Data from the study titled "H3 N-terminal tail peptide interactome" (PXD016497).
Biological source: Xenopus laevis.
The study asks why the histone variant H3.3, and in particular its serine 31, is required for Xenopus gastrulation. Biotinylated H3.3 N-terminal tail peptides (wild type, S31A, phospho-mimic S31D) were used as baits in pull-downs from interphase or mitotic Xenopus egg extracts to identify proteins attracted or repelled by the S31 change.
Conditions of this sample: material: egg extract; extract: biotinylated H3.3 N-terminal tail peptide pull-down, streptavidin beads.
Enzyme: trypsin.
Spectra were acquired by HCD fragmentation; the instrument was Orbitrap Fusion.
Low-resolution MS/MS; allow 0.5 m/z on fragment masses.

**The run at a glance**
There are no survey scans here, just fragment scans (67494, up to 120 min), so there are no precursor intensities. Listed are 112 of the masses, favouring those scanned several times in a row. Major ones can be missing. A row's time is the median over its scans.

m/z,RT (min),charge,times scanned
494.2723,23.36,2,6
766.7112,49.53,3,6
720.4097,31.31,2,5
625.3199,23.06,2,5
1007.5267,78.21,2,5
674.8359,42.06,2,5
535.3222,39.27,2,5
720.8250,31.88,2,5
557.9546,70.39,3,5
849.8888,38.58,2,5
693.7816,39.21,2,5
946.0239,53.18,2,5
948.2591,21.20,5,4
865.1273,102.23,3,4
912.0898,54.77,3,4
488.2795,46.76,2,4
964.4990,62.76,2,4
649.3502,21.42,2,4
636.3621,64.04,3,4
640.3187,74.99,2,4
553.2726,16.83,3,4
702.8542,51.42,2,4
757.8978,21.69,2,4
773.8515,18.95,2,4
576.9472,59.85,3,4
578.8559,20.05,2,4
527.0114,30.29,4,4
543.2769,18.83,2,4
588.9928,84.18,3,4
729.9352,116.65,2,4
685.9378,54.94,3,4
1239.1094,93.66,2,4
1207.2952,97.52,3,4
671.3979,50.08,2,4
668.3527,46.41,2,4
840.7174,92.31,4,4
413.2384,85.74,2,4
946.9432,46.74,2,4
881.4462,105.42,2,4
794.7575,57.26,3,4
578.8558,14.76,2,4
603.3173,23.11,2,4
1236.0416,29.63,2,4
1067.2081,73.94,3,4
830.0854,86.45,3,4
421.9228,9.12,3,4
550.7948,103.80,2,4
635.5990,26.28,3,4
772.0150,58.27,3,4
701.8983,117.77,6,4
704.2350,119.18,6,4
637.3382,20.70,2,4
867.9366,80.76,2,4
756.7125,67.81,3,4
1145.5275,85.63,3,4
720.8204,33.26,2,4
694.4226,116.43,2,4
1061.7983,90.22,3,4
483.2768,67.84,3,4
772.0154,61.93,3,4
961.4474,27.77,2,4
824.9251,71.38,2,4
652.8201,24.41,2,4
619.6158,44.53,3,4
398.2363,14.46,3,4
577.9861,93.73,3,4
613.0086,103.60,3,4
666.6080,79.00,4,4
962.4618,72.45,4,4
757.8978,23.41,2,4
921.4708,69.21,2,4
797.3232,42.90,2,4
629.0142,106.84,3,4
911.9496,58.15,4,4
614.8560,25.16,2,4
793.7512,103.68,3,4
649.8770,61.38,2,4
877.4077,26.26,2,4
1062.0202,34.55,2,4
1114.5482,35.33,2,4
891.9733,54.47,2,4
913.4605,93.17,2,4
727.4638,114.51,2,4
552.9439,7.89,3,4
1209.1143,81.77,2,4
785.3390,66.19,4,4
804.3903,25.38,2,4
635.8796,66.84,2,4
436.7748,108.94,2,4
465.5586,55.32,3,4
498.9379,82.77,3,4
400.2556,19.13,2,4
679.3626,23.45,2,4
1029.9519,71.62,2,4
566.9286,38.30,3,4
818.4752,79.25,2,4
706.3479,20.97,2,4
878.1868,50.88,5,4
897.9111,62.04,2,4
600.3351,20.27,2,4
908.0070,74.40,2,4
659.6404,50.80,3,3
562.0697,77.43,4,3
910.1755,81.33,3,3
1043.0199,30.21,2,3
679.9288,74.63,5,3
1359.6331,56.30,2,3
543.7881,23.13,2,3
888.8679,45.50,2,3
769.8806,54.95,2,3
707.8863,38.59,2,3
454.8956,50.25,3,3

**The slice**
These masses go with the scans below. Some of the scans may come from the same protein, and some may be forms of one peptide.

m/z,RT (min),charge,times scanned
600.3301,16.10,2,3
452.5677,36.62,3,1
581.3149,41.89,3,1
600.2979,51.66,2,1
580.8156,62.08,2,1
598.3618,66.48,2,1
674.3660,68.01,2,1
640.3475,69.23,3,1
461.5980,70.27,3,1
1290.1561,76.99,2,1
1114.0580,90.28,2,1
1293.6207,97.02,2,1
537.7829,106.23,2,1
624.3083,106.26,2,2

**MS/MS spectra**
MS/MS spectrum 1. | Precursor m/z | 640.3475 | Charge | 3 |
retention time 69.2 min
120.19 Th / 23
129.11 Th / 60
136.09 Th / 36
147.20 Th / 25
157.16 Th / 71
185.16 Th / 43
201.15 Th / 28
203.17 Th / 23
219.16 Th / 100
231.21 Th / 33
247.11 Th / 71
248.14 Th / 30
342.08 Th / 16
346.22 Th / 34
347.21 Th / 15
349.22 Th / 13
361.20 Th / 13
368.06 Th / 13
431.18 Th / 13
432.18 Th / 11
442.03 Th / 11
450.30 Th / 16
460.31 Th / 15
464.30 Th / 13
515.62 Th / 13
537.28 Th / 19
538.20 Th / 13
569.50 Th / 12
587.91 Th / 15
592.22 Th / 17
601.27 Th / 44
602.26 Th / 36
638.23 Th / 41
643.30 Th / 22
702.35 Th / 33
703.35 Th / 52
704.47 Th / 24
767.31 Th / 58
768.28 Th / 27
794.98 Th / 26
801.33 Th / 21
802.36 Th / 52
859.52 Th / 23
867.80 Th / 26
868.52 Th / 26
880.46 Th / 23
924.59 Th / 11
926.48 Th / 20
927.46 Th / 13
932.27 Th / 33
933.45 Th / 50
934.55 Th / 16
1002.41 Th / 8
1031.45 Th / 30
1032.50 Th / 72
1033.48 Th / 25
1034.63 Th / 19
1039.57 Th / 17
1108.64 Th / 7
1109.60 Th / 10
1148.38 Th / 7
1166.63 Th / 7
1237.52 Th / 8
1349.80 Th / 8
First choice: ALEQQLKDLLETSTTTK
Est. probability: 99%
Other contenders: none in contention
Matched peaks:
mz,ion
147.20,y1+
349.22,y3+
450.30,y4+
537.28,y5+
638.23,y6+
767.31,y7+
880.46,y8+
1108.64,y10+
1349.80,y12+
867.80,y15++
924.59,y16++
185.16,b2+
442.03,b4+
926.48,b8+
1039.57,b9+
129.11,y1-H2O+
157.16,a2+
768.28,y7+ 13C
927.46,b8+ 13C

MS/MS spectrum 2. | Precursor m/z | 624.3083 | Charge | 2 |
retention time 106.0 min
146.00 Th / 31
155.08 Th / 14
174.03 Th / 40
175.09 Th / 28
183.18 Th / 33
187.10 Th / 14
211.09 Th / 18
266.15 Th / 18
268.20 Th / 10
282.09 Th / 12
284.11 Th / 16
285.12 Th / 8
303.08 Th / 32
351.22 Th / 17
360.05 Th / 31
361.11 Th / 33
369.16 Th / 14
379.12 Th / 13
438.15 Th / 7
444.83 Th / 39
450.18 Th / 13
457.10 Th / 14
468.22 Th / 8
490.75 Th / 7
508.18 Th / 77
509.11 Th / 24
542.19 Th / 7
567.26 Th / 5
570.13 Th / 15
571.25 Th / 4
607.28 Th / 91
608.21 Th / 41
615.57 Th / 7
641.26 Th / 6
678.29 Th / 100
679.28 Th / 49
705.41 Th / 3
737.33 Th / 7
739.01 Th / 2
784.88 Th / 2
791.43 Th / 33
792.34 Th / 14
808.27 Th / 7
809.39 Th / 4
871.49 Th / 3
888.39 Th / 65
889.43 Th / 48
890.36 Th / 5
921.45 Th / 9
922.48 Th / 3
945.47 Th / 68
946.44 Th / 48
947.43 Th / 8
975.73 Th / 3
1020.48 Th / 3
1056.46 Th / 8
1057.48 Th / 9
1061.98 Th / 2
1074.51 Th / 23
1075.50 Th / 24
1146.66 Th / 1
First choice: (+42.01)-MEGPLAVFGER
Est. probability: 99%
Other contenders: none in contention
Matched peaks:
mz,ion
175.09,y1+
361.11,y3+
508.18,y4+
607.28,y5+
678.29,y6+
791.43,y7+
888.39,y8+
444.83,y8++
945.47,y9+
1074.51,y10+
174.03,b1+
303.08,b2+
360.05,b3+
457.10,b4+
570.13,b5+
641.26,b6+
871.49,y8-NH3+
1056.46,y10-H2O+
1057.48,y10-NH3+
146.00,a1+
542.19,a5+
509.11,y4+ 13C
571.25,b5+ 13C
608.21,y5+ 13C
679.28,y6+ 13C
792.34,y7+ 13C
946.44,y9+ 13C

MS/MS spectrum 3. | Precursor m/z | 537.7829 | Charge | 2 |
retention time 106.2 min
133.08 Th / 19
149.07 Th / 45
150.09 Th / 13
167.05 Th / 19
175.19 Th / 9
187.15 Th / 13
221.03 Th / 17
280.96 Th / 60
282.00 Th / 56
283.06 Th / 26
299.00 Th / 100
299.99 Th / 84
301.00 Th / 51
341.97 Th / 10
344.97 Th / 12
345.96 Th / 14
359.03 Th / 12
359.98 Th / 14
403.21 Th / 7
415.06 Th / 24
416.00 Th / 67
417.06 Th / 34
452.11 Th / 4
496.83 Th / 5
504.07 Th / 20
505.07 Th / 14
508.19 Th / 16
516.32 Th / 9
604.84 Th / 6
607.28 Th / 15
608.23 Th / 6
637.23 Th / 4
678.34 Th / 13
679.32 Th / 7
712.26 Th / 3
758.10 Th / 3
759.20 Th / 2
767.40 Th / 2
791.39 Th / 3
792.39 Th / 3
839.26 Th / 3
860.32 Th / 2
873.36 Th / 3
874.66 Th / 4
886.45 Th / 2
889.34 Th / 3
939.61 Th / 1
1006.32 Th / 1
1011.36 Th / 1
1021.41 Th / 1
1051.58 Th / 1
Against scan 2, this peptide measures about 173.05 Da lighter. Recurring here: scan 2's y1+, y4+, y5+, y6+ and y7+. Shifted by that mass: that scan's b3+ to 187.15 (b2+ here).
First choice: EGPLAVFGER
Est. probability: 75%
Other contenders: none in contention
Matched peaks:
mz,ion
175.19,y1+
508.19,y4+
607.28,y5+
678.34,y6+
791.39,y7+
187.15,b2+
608.23,y5+ 13C
679.32,y6+ 13C

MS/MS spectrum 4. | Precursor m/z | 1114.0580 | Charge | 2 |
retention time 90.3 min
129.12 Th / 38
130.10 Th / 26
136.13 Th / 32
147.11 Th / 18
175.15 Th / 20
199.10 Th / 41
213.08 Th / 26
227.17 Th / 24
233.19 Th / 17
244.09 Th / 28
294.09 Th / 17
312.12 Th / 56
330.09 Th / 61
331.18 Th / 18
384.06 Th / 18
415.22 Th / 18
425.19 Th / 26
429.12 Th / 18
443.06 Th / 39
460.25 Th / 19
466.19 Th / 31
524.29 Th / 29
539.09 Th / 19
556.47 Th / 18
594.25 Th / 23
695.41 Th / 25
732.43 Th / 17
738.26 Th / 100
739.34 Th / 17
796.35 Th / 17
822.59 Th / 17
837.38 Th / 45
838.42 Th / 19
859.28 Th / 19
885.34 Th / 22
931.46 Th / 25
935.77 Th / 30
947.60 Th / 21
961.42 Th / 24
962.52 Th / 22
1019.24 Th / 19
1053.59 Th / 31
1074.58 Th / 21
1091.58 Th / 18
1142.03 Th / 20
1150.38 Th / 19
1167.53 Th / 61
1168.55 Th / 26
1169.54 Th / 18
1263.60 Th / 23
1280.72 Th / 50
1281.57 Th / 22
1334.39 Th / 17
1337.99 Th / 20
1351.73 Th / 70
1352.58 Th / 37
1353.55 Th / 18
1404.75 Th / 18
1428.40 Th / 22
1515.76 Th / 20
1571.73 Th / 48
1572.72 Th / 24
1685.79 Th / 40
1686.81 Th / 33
First choice: ESILVNGYALNCIVGSQSMTK
Est. probability: 99%
Other contenders: none in contention
Matched peaks:
mz,ion
147.11,y1+
466.19,y4+
594.25,y5+
738.26,y7+
837.38,y8+
1053.59,y10+
1167.53,y11+
1280.72,y12+
1351.73,y13+
1571.73,y15+
1685.79,y16+
330.09,b3+
443.06,b4+
947.60,b9+
129.12,y1-H2O+
1263.60,y12-NH3+
199.10,b2-H2O+
312.12,b3-H2O+
425.19,b4-H2O+
524.29,b5-H2O+
695.41,b7-H2O+
859.28,b8-NH3+
415.22,a4+
136.13,imm(Y)
739.34,y7+ 13C
838.42,y8+ 13C
1168.55,y11+ 13C
1281.57,y12+ 13C
1352.58,y13+ 13C
1572.72,y15+ 13C
1686.81,y16+ 13C

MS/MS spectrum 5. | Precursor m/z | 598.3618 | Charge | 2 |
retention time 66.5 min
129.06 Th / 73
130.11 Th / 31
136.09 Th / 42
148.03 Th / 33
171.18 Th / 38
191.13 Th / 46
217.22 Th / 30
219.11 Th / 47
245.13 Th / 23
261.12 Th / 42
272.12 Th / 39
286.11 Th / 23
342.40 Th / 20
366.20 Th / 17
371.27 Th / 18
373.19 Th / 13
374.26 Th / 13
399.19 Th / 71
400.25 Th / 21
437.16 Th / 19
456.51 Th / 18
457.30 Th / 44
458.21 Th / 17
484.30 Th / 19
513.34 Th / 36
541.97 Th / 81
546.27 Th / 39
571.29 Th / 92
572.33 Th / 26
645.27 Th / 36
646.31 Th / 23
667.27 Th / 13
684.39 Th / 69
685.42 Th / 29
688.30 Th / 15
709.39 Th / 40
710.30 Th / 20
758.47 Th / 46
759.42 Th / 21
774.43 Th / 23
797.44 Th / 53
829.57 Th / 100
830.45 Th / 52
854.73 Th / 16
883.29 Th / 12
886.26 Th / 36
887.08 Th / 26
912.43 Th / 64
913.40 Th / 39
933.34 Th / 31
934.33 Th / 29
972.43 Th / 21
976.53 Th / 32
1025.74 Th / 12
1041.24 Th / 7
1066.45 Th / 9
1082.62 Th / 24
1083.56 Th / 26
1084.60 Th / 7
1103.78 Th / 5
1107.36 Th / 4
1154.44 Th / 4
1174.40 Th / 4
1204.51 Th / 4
First choice: IGLDLLNGKPR
Est. probability: 99%
Other contenders: none in contention
Matched peaks:
mz,ion
272.12,y2+
400.25,y3+
457.30,y4+
571.29,y5+
286.11,y5++
684.39,y6+
797.44,y7+
912.43,y8+
1025.74,y9+
513.34,y9++
1082.62,y10+
541.97,y10++
171.18,b2+
399.19,b4+
667.27,y6-NH3+
371.27,a4+
484.30,a5+
458.21,y4+ 13C
572.33,y5+ 13C
685.42,y6+ 13C
913.40,y8+ 13C

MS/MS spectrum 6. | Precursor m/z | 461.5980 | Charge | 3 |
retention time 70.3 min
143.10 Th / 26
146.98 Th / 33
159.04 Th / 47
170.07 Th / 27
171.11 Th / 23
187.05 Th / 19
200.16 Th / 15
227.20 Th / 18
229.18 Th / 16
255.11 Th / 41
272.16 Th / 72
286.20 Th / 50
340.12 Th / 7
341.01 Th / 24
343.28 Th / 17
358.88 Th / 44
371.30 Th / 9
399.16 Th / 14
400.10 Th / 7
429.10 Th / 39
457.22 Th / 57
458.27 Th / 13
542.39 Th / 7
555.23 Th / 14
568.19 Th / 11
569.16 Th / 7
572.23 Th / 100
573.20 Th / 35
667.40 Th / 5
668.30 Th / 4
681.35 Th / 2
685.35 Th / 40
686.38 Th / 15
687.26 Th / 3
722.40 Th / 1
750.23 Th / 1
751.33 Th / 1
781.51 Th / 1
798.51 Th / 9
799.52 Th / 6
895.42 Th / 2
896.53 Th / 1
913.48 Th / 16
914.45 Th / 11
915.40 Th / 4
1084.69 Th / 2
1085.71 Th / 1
Against scan 5, this peptide measures about 187.06 Da heavier. Shared peaks include scan 5's y2+, y4+ and y10++.
First choice: WIGLDLLN(+0.98)GKPR
Est. probability: 90%
Other contenders: none in contention
Matched peaks:
mz,ion
272.16,y2+
457.22,y4+
572.23,y5+
685.35,y6+
343.28,y6++
798.51,y7+
913.48,y8+
542.39,y10++
255.11,y2-NH3+
555.23,y5-NH3+
895.42,y8-H2O+
568.19,b5-NH3+
229.18,y4++ or y6+++
159.04,imm(W)
458.27,y4+ 13C
573.20,y5+ 13C
686.38,y6+ 13C
799.52,y7+ 13C
896.53,y8-H2O+ 13C
914.45,y8+ 13C

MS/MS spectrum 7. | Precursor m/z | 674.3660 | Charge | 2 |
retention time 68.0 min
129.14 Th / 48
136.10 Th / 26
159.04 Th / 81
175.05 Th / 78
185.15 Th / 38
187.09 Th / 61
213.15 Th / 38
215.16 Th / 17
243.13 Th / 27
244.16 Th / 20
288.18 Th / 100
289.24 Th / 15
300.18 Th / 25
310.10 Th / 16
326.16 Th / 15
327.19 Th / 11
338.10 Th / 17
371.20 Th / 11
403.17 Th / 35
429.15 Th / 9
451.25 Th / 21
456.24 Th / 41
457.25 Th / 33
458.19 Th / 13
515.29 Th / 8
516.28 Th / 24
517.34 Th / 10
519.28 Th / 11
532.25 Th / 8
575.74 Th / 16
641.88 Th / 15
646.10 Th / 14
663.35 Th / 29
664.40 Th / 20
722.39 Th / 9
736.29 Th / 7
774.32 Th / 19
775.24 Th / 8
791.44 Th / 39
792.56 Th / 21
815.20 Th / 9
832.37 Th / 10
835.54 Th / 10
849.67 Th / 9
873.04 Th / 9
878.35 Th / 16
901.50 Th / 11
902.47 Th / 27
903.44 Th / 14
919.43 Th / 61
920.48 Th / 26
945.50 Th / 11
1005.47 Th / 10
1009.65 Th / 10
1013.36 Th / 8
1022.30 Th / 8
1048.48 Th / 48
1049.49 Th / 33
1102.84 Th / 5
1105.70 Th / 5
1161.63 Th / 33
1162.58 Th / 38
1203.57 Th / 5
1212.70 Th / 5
First choice: SVLEQQFIDLR
Est. probability: 99%
Other contenders: none in contention
Matched peaks:
mz,ion
175.05,y1+
288.18,y2+
403.17,y3+
516.28,y4+
663.35,y5+
791.44,y6+
919.43,y7+
1048.48,y8+
1161.63,y9+
187.09,b2+
300.18,b3+
429.15,b4+
832.37,b7+
945.50,b8+
901.50,y7-H2O+
902.47,y7-NH3+
159.04,a2+
517.34,y4+ 13C
792.56,y6+ 13C
903.44,y7-NH3+ 13C
920.48,y7+ 13C
1049.49,y8+ 13C

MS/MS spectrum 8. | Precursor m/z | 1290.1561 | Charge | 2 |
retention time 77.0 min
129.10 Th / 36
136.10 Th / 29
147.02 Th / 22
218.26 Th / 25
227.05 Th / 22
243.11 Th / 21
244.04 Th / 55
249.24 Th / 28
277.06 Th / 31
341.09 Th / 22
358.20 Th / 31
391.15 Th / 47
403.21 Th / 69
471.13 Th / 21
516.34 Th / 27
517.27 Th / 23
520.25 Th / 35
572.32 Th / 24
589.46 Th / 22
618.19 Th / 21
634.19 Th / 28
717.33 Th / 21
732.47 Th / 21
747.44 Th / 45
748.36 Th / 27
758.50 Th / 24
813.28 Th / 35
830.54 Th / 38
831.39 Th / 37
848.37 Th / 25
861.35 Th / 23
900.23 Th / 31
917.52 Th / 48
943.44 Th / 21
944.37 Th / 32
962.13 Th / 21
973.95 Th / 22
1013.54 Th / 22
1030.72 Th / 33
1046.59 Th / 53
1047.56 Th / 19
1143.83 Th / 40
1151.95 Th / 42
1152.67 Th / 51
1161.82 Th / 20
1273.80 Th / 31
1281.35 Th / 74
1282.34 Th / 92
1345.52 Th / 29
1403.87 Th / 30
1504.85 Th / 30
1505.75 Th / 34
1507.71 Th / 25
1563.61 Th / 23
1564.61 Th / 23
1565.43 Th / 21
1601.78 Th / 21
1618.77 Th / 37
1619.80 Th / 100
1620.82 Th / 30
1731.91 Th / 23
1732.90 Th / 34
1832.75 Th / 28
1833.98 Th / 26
First choice: YINENLTINTDELGKECLLNAAK
Est. probability: 99%
Other contenders: none in contention
Matched peaks:
mz,ion
147.02,y1+
218.26,y2+
403.21,y4+
516.34,y5+
732.47,y7+
861.35,y8+
1046.59,y10+
1403.87,y13+
1504.85,y14+
1618.77,y15+
1731.91,y16+
1030.72,y19++
1151.95,y21++
277.06,b2+
391.15,b3+
520.25,b4+
634.19,b5+
747.44,b6+
848.37,b7+
129.10,y1-H2O+
1601.78,y15-NH3+
943.44,b8-H2O+
944.37,b8-NH3+
249.24,a2+
1281.35,precursor-H2O++
748.36,b6+ 13C

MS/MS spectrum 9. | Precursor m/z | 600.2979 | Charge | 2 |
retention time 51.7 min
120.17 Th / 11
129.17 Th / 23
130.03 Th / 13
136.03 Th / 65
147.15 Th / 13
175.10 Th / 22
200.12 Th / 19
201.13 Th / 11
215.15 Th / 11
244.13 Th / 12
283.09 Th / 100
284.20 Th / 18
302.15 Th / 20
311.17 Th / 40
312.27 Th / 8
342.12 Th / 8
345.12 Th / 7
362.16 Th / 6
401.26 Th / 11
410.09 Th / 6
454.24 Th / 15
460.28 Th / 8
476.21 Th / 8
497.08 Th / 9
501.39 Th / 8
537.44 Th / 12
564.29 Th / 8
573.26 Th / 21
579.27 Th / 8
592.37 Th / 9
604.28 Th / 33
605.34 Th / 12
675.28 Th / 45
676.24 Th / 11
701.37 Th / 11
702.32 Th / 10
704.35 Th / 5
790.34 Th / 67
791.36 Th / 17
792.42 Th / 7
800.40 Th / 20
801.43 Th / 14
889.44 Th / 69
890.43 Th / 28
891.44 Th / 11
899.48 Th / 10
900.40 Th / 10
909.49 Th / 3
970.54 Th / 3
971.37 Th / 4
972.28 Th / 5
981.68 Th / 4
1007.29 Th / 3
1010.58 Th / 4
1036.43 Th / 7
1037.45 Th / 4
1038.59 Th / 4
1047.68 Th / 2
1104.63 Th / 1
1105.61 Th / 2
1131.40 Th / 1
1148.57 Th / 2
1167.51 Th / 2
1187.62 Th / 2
First choice: YFVDAGAMAVR
Est. probability: 99%
Other contenders: none in contention
Matched peaks:
mz,ion
175.10,y1+
345.12,y3+
476.21,y4+
604.28,y6+
675.28,y7+
790.34,y8+
889.44,y9+
1036.43,y10+
311.17,b2+
410.09,b3+
1007.29,b10-H2O+
283.09,a2+
120.17,imm(F)
605.34,y6+ 13C
676.24,y7+ 13C
791.36,y8+ 13C
890.43,y9+ 13C
1037.45,y10+ 13C

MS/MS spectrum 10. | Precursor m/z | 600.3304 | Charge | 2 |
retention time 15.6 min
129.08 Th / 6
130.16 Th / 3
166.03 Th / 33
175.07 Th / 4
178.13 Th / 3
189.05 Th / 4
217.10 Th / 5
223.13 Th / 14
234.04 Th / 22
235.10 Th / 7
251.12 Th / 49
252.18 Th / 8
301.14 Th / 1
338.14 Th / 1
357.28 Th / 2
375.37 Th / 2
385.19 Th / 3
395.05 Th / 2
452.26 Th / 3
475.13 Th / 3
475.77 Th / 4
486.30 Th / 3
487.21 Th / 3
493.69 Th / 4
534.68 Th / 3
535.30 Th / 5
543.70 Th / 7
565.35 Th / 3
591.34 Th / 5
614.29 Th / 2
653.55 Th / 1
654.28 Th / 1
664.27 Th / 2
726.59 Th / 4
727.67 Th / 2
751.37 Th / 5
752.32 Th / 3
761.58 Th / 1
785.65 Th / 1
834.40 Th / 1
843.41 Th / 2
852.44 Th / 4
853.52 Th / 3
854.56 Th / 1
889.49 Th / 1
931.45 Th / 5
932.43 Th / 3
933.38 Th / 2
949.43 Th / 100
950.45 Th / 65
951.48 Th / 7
First choice: IHPTSVIGGYR
Est. probability: 99%
Other contenders: none in contention
Matched peaks:
mz,ion
175.07,y1+
338.14,y2+
395.05,y3+
452.26,y4+
565.35,y5+
664.27,y6+
751.37,y7+
852.44,y8+
949.43,y9+
251.12,b2+
931.45,y9-H2O+
234.04,b2-NH3+
223.13,a2+
591.34,precursor-H2O++
752.32,y7+ 13C
950.45,y9+ 13C

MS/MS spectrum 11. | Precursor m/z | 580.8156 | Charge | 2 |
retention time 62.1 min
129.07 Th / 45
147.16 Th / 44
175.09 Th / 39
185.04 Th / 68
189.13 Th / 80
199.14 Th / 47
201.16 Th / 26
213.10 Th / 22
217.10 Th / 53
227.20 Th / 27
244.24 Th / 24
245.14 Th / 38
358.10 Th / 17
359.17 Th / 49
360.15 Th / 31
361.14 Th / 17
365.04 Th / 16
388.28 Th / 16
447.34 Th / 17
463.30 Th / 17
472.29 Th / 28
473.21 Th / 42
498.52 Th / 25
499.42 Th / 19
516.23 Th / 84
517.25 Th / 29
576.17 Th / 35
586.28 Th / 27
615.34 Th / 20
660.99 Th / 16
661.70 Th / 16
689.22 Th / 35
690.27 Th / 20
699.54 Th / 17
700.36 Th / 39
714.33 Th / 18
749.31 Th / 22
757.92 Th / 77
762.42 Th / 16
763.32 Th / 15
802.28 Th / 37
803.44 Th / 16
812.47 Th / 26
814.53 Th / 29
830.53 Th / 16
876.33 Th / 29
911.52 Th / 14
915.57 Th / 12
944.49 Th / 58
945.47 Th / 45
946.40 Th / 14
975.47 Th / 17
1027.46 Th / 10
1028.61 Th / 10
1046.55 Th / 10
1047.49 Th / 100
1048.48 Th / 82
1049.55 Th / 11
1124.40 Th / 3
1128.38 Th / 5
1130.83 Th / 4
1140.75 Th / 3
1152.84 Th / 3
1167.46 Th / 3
First choice: ICDDELILVK
Est. probability: 99%
Other contenders: none in contention
Matched peaks:
mz,ion
147.16,y1+
359.17,y3+
472.29,y4+
714.33,y6+
944.49,y8+
473.21,y8++
1047.49,y9+
217.10,b2+
576.17,b5+
689.22,b6+
802.28,b7+
129.07,y1-H2O+
812.47,y7-NH3+
199.14,b2-H2O+
189.13,a2+
690.27,b6+ 13C
803.44,b7+ 13C
1048.48,y9+ 13C

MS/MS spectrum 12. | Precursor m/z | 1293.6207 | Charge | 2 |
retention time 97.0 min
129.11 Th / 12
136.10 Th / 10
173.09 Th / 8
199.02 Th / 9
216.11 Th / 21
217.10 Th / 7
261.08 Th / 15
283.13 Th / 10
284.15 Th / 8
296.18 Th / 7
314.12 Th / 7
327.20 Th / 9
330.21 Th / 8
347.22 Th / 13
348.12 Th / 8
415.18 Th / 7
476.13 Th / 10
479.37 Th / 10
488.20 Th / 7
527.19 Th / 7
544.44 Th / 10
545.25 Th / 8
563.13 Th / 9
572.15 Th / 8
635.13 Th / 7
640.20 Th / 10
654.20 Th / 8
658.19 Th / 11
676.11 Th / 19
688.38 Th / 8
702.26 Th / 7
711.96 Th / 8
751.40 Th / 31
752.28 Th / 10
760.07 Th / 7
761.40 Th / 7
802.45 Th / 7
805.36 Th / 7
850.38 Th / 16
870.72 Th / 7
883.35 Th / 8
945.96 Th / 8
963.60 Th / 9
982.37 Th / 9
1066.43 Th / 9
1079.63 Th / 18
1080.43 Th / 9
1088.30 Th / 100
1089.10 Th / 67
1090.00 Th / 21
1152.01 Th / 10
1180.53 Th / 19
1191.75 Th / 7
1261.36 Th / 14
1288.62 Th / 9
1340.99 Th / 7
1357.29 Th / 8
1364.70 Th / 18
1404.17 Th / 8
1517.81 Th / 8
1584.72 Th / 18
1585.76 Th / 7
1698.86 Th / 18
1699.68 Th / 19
First choice: SQMESILVNGYALNCIVGSQSMNK
Est. probability: 99%
Other contenders: none in contention
Matched peaks:
mz,ion
261.08,y2+
479.37,y4+
751.40,y7+
850.38,y8+
963.60,y9+
1066.43,y10+
1180.53,y11+
1364.70,y13+
1584.72,y15+
1698.86,y16+
216.11,b2+
347.22,b3+
476.13,b4+
563.13,b5+
676.11,b6+
129.11,y1-H2O+
199.02,b2-NH3+
330.21,b3-NH3+
658.19,b6-H2O+
761.40,a7+
136.10,imm(Y)
752.28,y7+ 13C
1585.76,y15+ 13C
1699.68,y16+ 13C

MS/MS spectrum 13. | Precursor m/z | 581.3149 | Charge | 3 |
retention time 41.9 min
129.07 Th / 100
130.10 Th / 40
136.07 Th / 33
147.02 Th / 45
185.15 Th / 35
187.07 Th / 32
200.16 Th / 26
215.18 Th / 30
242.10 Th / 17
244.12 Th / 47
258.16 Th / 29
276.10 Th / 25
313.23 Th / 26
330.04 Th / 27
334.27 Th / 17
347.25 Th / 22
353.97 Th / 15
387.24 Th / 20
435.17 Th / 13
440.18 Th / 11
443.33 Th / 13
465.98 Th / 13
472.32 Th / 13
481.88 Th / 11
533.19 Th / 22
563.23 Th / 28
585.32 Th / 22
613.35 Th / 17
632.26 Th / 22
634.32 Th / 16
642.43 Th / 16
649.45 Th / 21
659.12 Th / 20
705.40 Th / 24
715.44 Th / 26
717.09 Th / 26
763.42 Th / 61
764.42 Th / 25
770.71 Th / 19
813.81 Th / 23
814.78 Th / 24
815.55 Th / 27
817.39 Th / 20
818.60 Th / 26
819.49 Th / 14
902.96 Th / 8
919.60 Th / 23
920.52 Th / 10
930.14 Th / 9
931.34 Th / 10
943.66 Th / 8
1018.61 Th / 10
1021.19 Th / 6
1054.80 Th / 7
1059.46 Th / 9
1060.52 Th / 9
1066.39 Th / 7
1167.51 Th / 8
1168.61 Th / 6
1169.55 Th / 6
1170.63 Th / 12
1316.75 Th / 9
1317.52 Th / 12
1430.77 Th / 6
First choice: IAQLEQELNAVKEEK
Est. probability: 99%
Other contenders: none in contention
Matched peaks:
mz,ion
147.02,y1+
276.10,y2+
533.19,y4+
632.26,y5+
817.39,y7+
465.98,y8++
1059.46,y9+
353.97,y9+++
1316.75,y11+
659.12,y11++
715.44,y12++
814.78,y14++
185.15,b2+
313.23,b3+
129.07,y1-H2O+
1169.55,y10-H2O+
585.32,y10-H2O++

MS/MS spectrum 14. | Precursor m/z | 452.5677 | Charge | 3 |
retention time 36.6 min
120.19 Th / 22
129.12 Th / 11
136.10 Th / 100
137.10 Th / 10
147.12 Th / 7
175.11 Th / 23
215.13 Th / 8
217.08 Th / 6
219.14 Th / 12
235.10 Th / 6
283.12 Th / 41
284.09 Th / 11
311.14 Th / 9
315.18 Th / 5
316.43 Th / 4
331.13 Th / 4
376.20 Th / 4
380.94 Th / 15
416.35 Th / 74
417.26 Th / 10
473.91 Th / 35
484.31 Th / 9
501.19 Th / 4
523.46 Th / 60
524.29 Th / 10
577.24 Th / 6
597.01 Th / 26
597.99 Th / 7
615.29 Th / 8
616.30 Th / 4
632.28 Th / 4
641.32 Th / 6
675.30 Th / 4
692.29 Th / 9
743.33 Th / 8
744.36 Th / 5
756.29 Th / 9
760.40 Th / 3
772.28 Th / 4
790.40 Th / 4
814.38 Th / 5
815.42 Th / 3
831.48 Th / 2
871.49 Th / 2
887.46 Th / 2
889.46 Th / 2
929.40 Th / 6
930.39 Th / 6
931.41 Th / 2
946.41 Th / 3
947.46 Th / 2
Compared with scan 9, this peptide measures about 156.10 Da heavier. Shared peaks include that scan's b2+ and y1+. Moved by the same mass: scan 9's y3+ to 501.19 (y4+ here), y4+ to 632.28 (y5+ here), y6+ to 760.40 (y7+ here), y7+ to 831.48 (y8+ here), y8+ to 946.41 (y9+ here).
First choice: YFVDAGAMAVRR
Est. probability: 99%
Other contenders: none in contention
Matched peaks:
mz,ion
175.11,y1+
331.13,y2+
501.19,y4+
632.28,y5+
760.40,y7+
380.94,y7++
831.48,y8+
416.35,y8++
946.41,y9+
473.91,y9++
523.46,y10++
597.01,y11++
311.14,b2+
484.31,y4-NH3+
615.29,y5-NH3+
743.33,y7-NH3+
283.12,a2+
120.19,imm(F)
136.10,imm(Y)
616.30,y5-NH3+ 13C
744.36,y7-NH3+ 13C
947.46,y9+ 13C

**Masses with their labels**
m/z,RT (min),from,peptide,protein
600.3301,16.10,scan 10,IHPTSVIGGYR,tcp1.S
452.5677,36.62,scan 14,YFVDAGAMAVRR,tcp1.S
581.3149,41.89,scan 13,IAQLEQELNAVKEEK,hmmr.L
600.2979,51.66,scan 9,YFVDAGAMAVR,tcp1.S
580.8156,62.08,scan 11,ICDDELILVK,tcp1.S
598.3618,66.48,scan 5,IGLDLLNGKPR,tcp1.S
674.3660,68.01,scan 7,SVLEQQFIDLR,hmmr.L
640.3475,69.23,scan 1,ALEQQLKDLLETSTTTK,hmmr.L
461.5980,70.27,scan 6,WIGLDLLN(+0.98)GKPR,tcp1.S
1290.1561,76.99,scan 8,YINENLTINTDELGKECLLNAAK,tcp1.S
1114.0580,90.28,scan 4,ESILVNGYALNCIVGSQSMTK,a variant or close relative of tcp1.S
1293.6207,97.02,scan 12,SQMESILVNGYALNCIVGSQSMNK,tcp1.S
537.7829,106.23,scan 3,EGPLAVFGER (uncertain),"tcp1.S, if the peptide is right"
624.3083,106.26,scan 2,(+42.01)-MEGPLAVFGER,tcp1.S

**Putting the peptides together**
- Scans 1, 7 and 13: 3 peptides of Hyaluronan-mediated motility receptor (RHAMM) L homeolog (hmmr.L, Q6DD84). These scans cover residues 333-347, 633-643 and 796-812 of its 1175 residues.
- Scans 2, 4, 5, 6, 8, 9, 10, 11, 12 and 14: 10 peptides of T-complex protein 1 subunit alpha (tcp1.S, Q6NTQ5) or of its close relatives. Scan 3 may belong here too.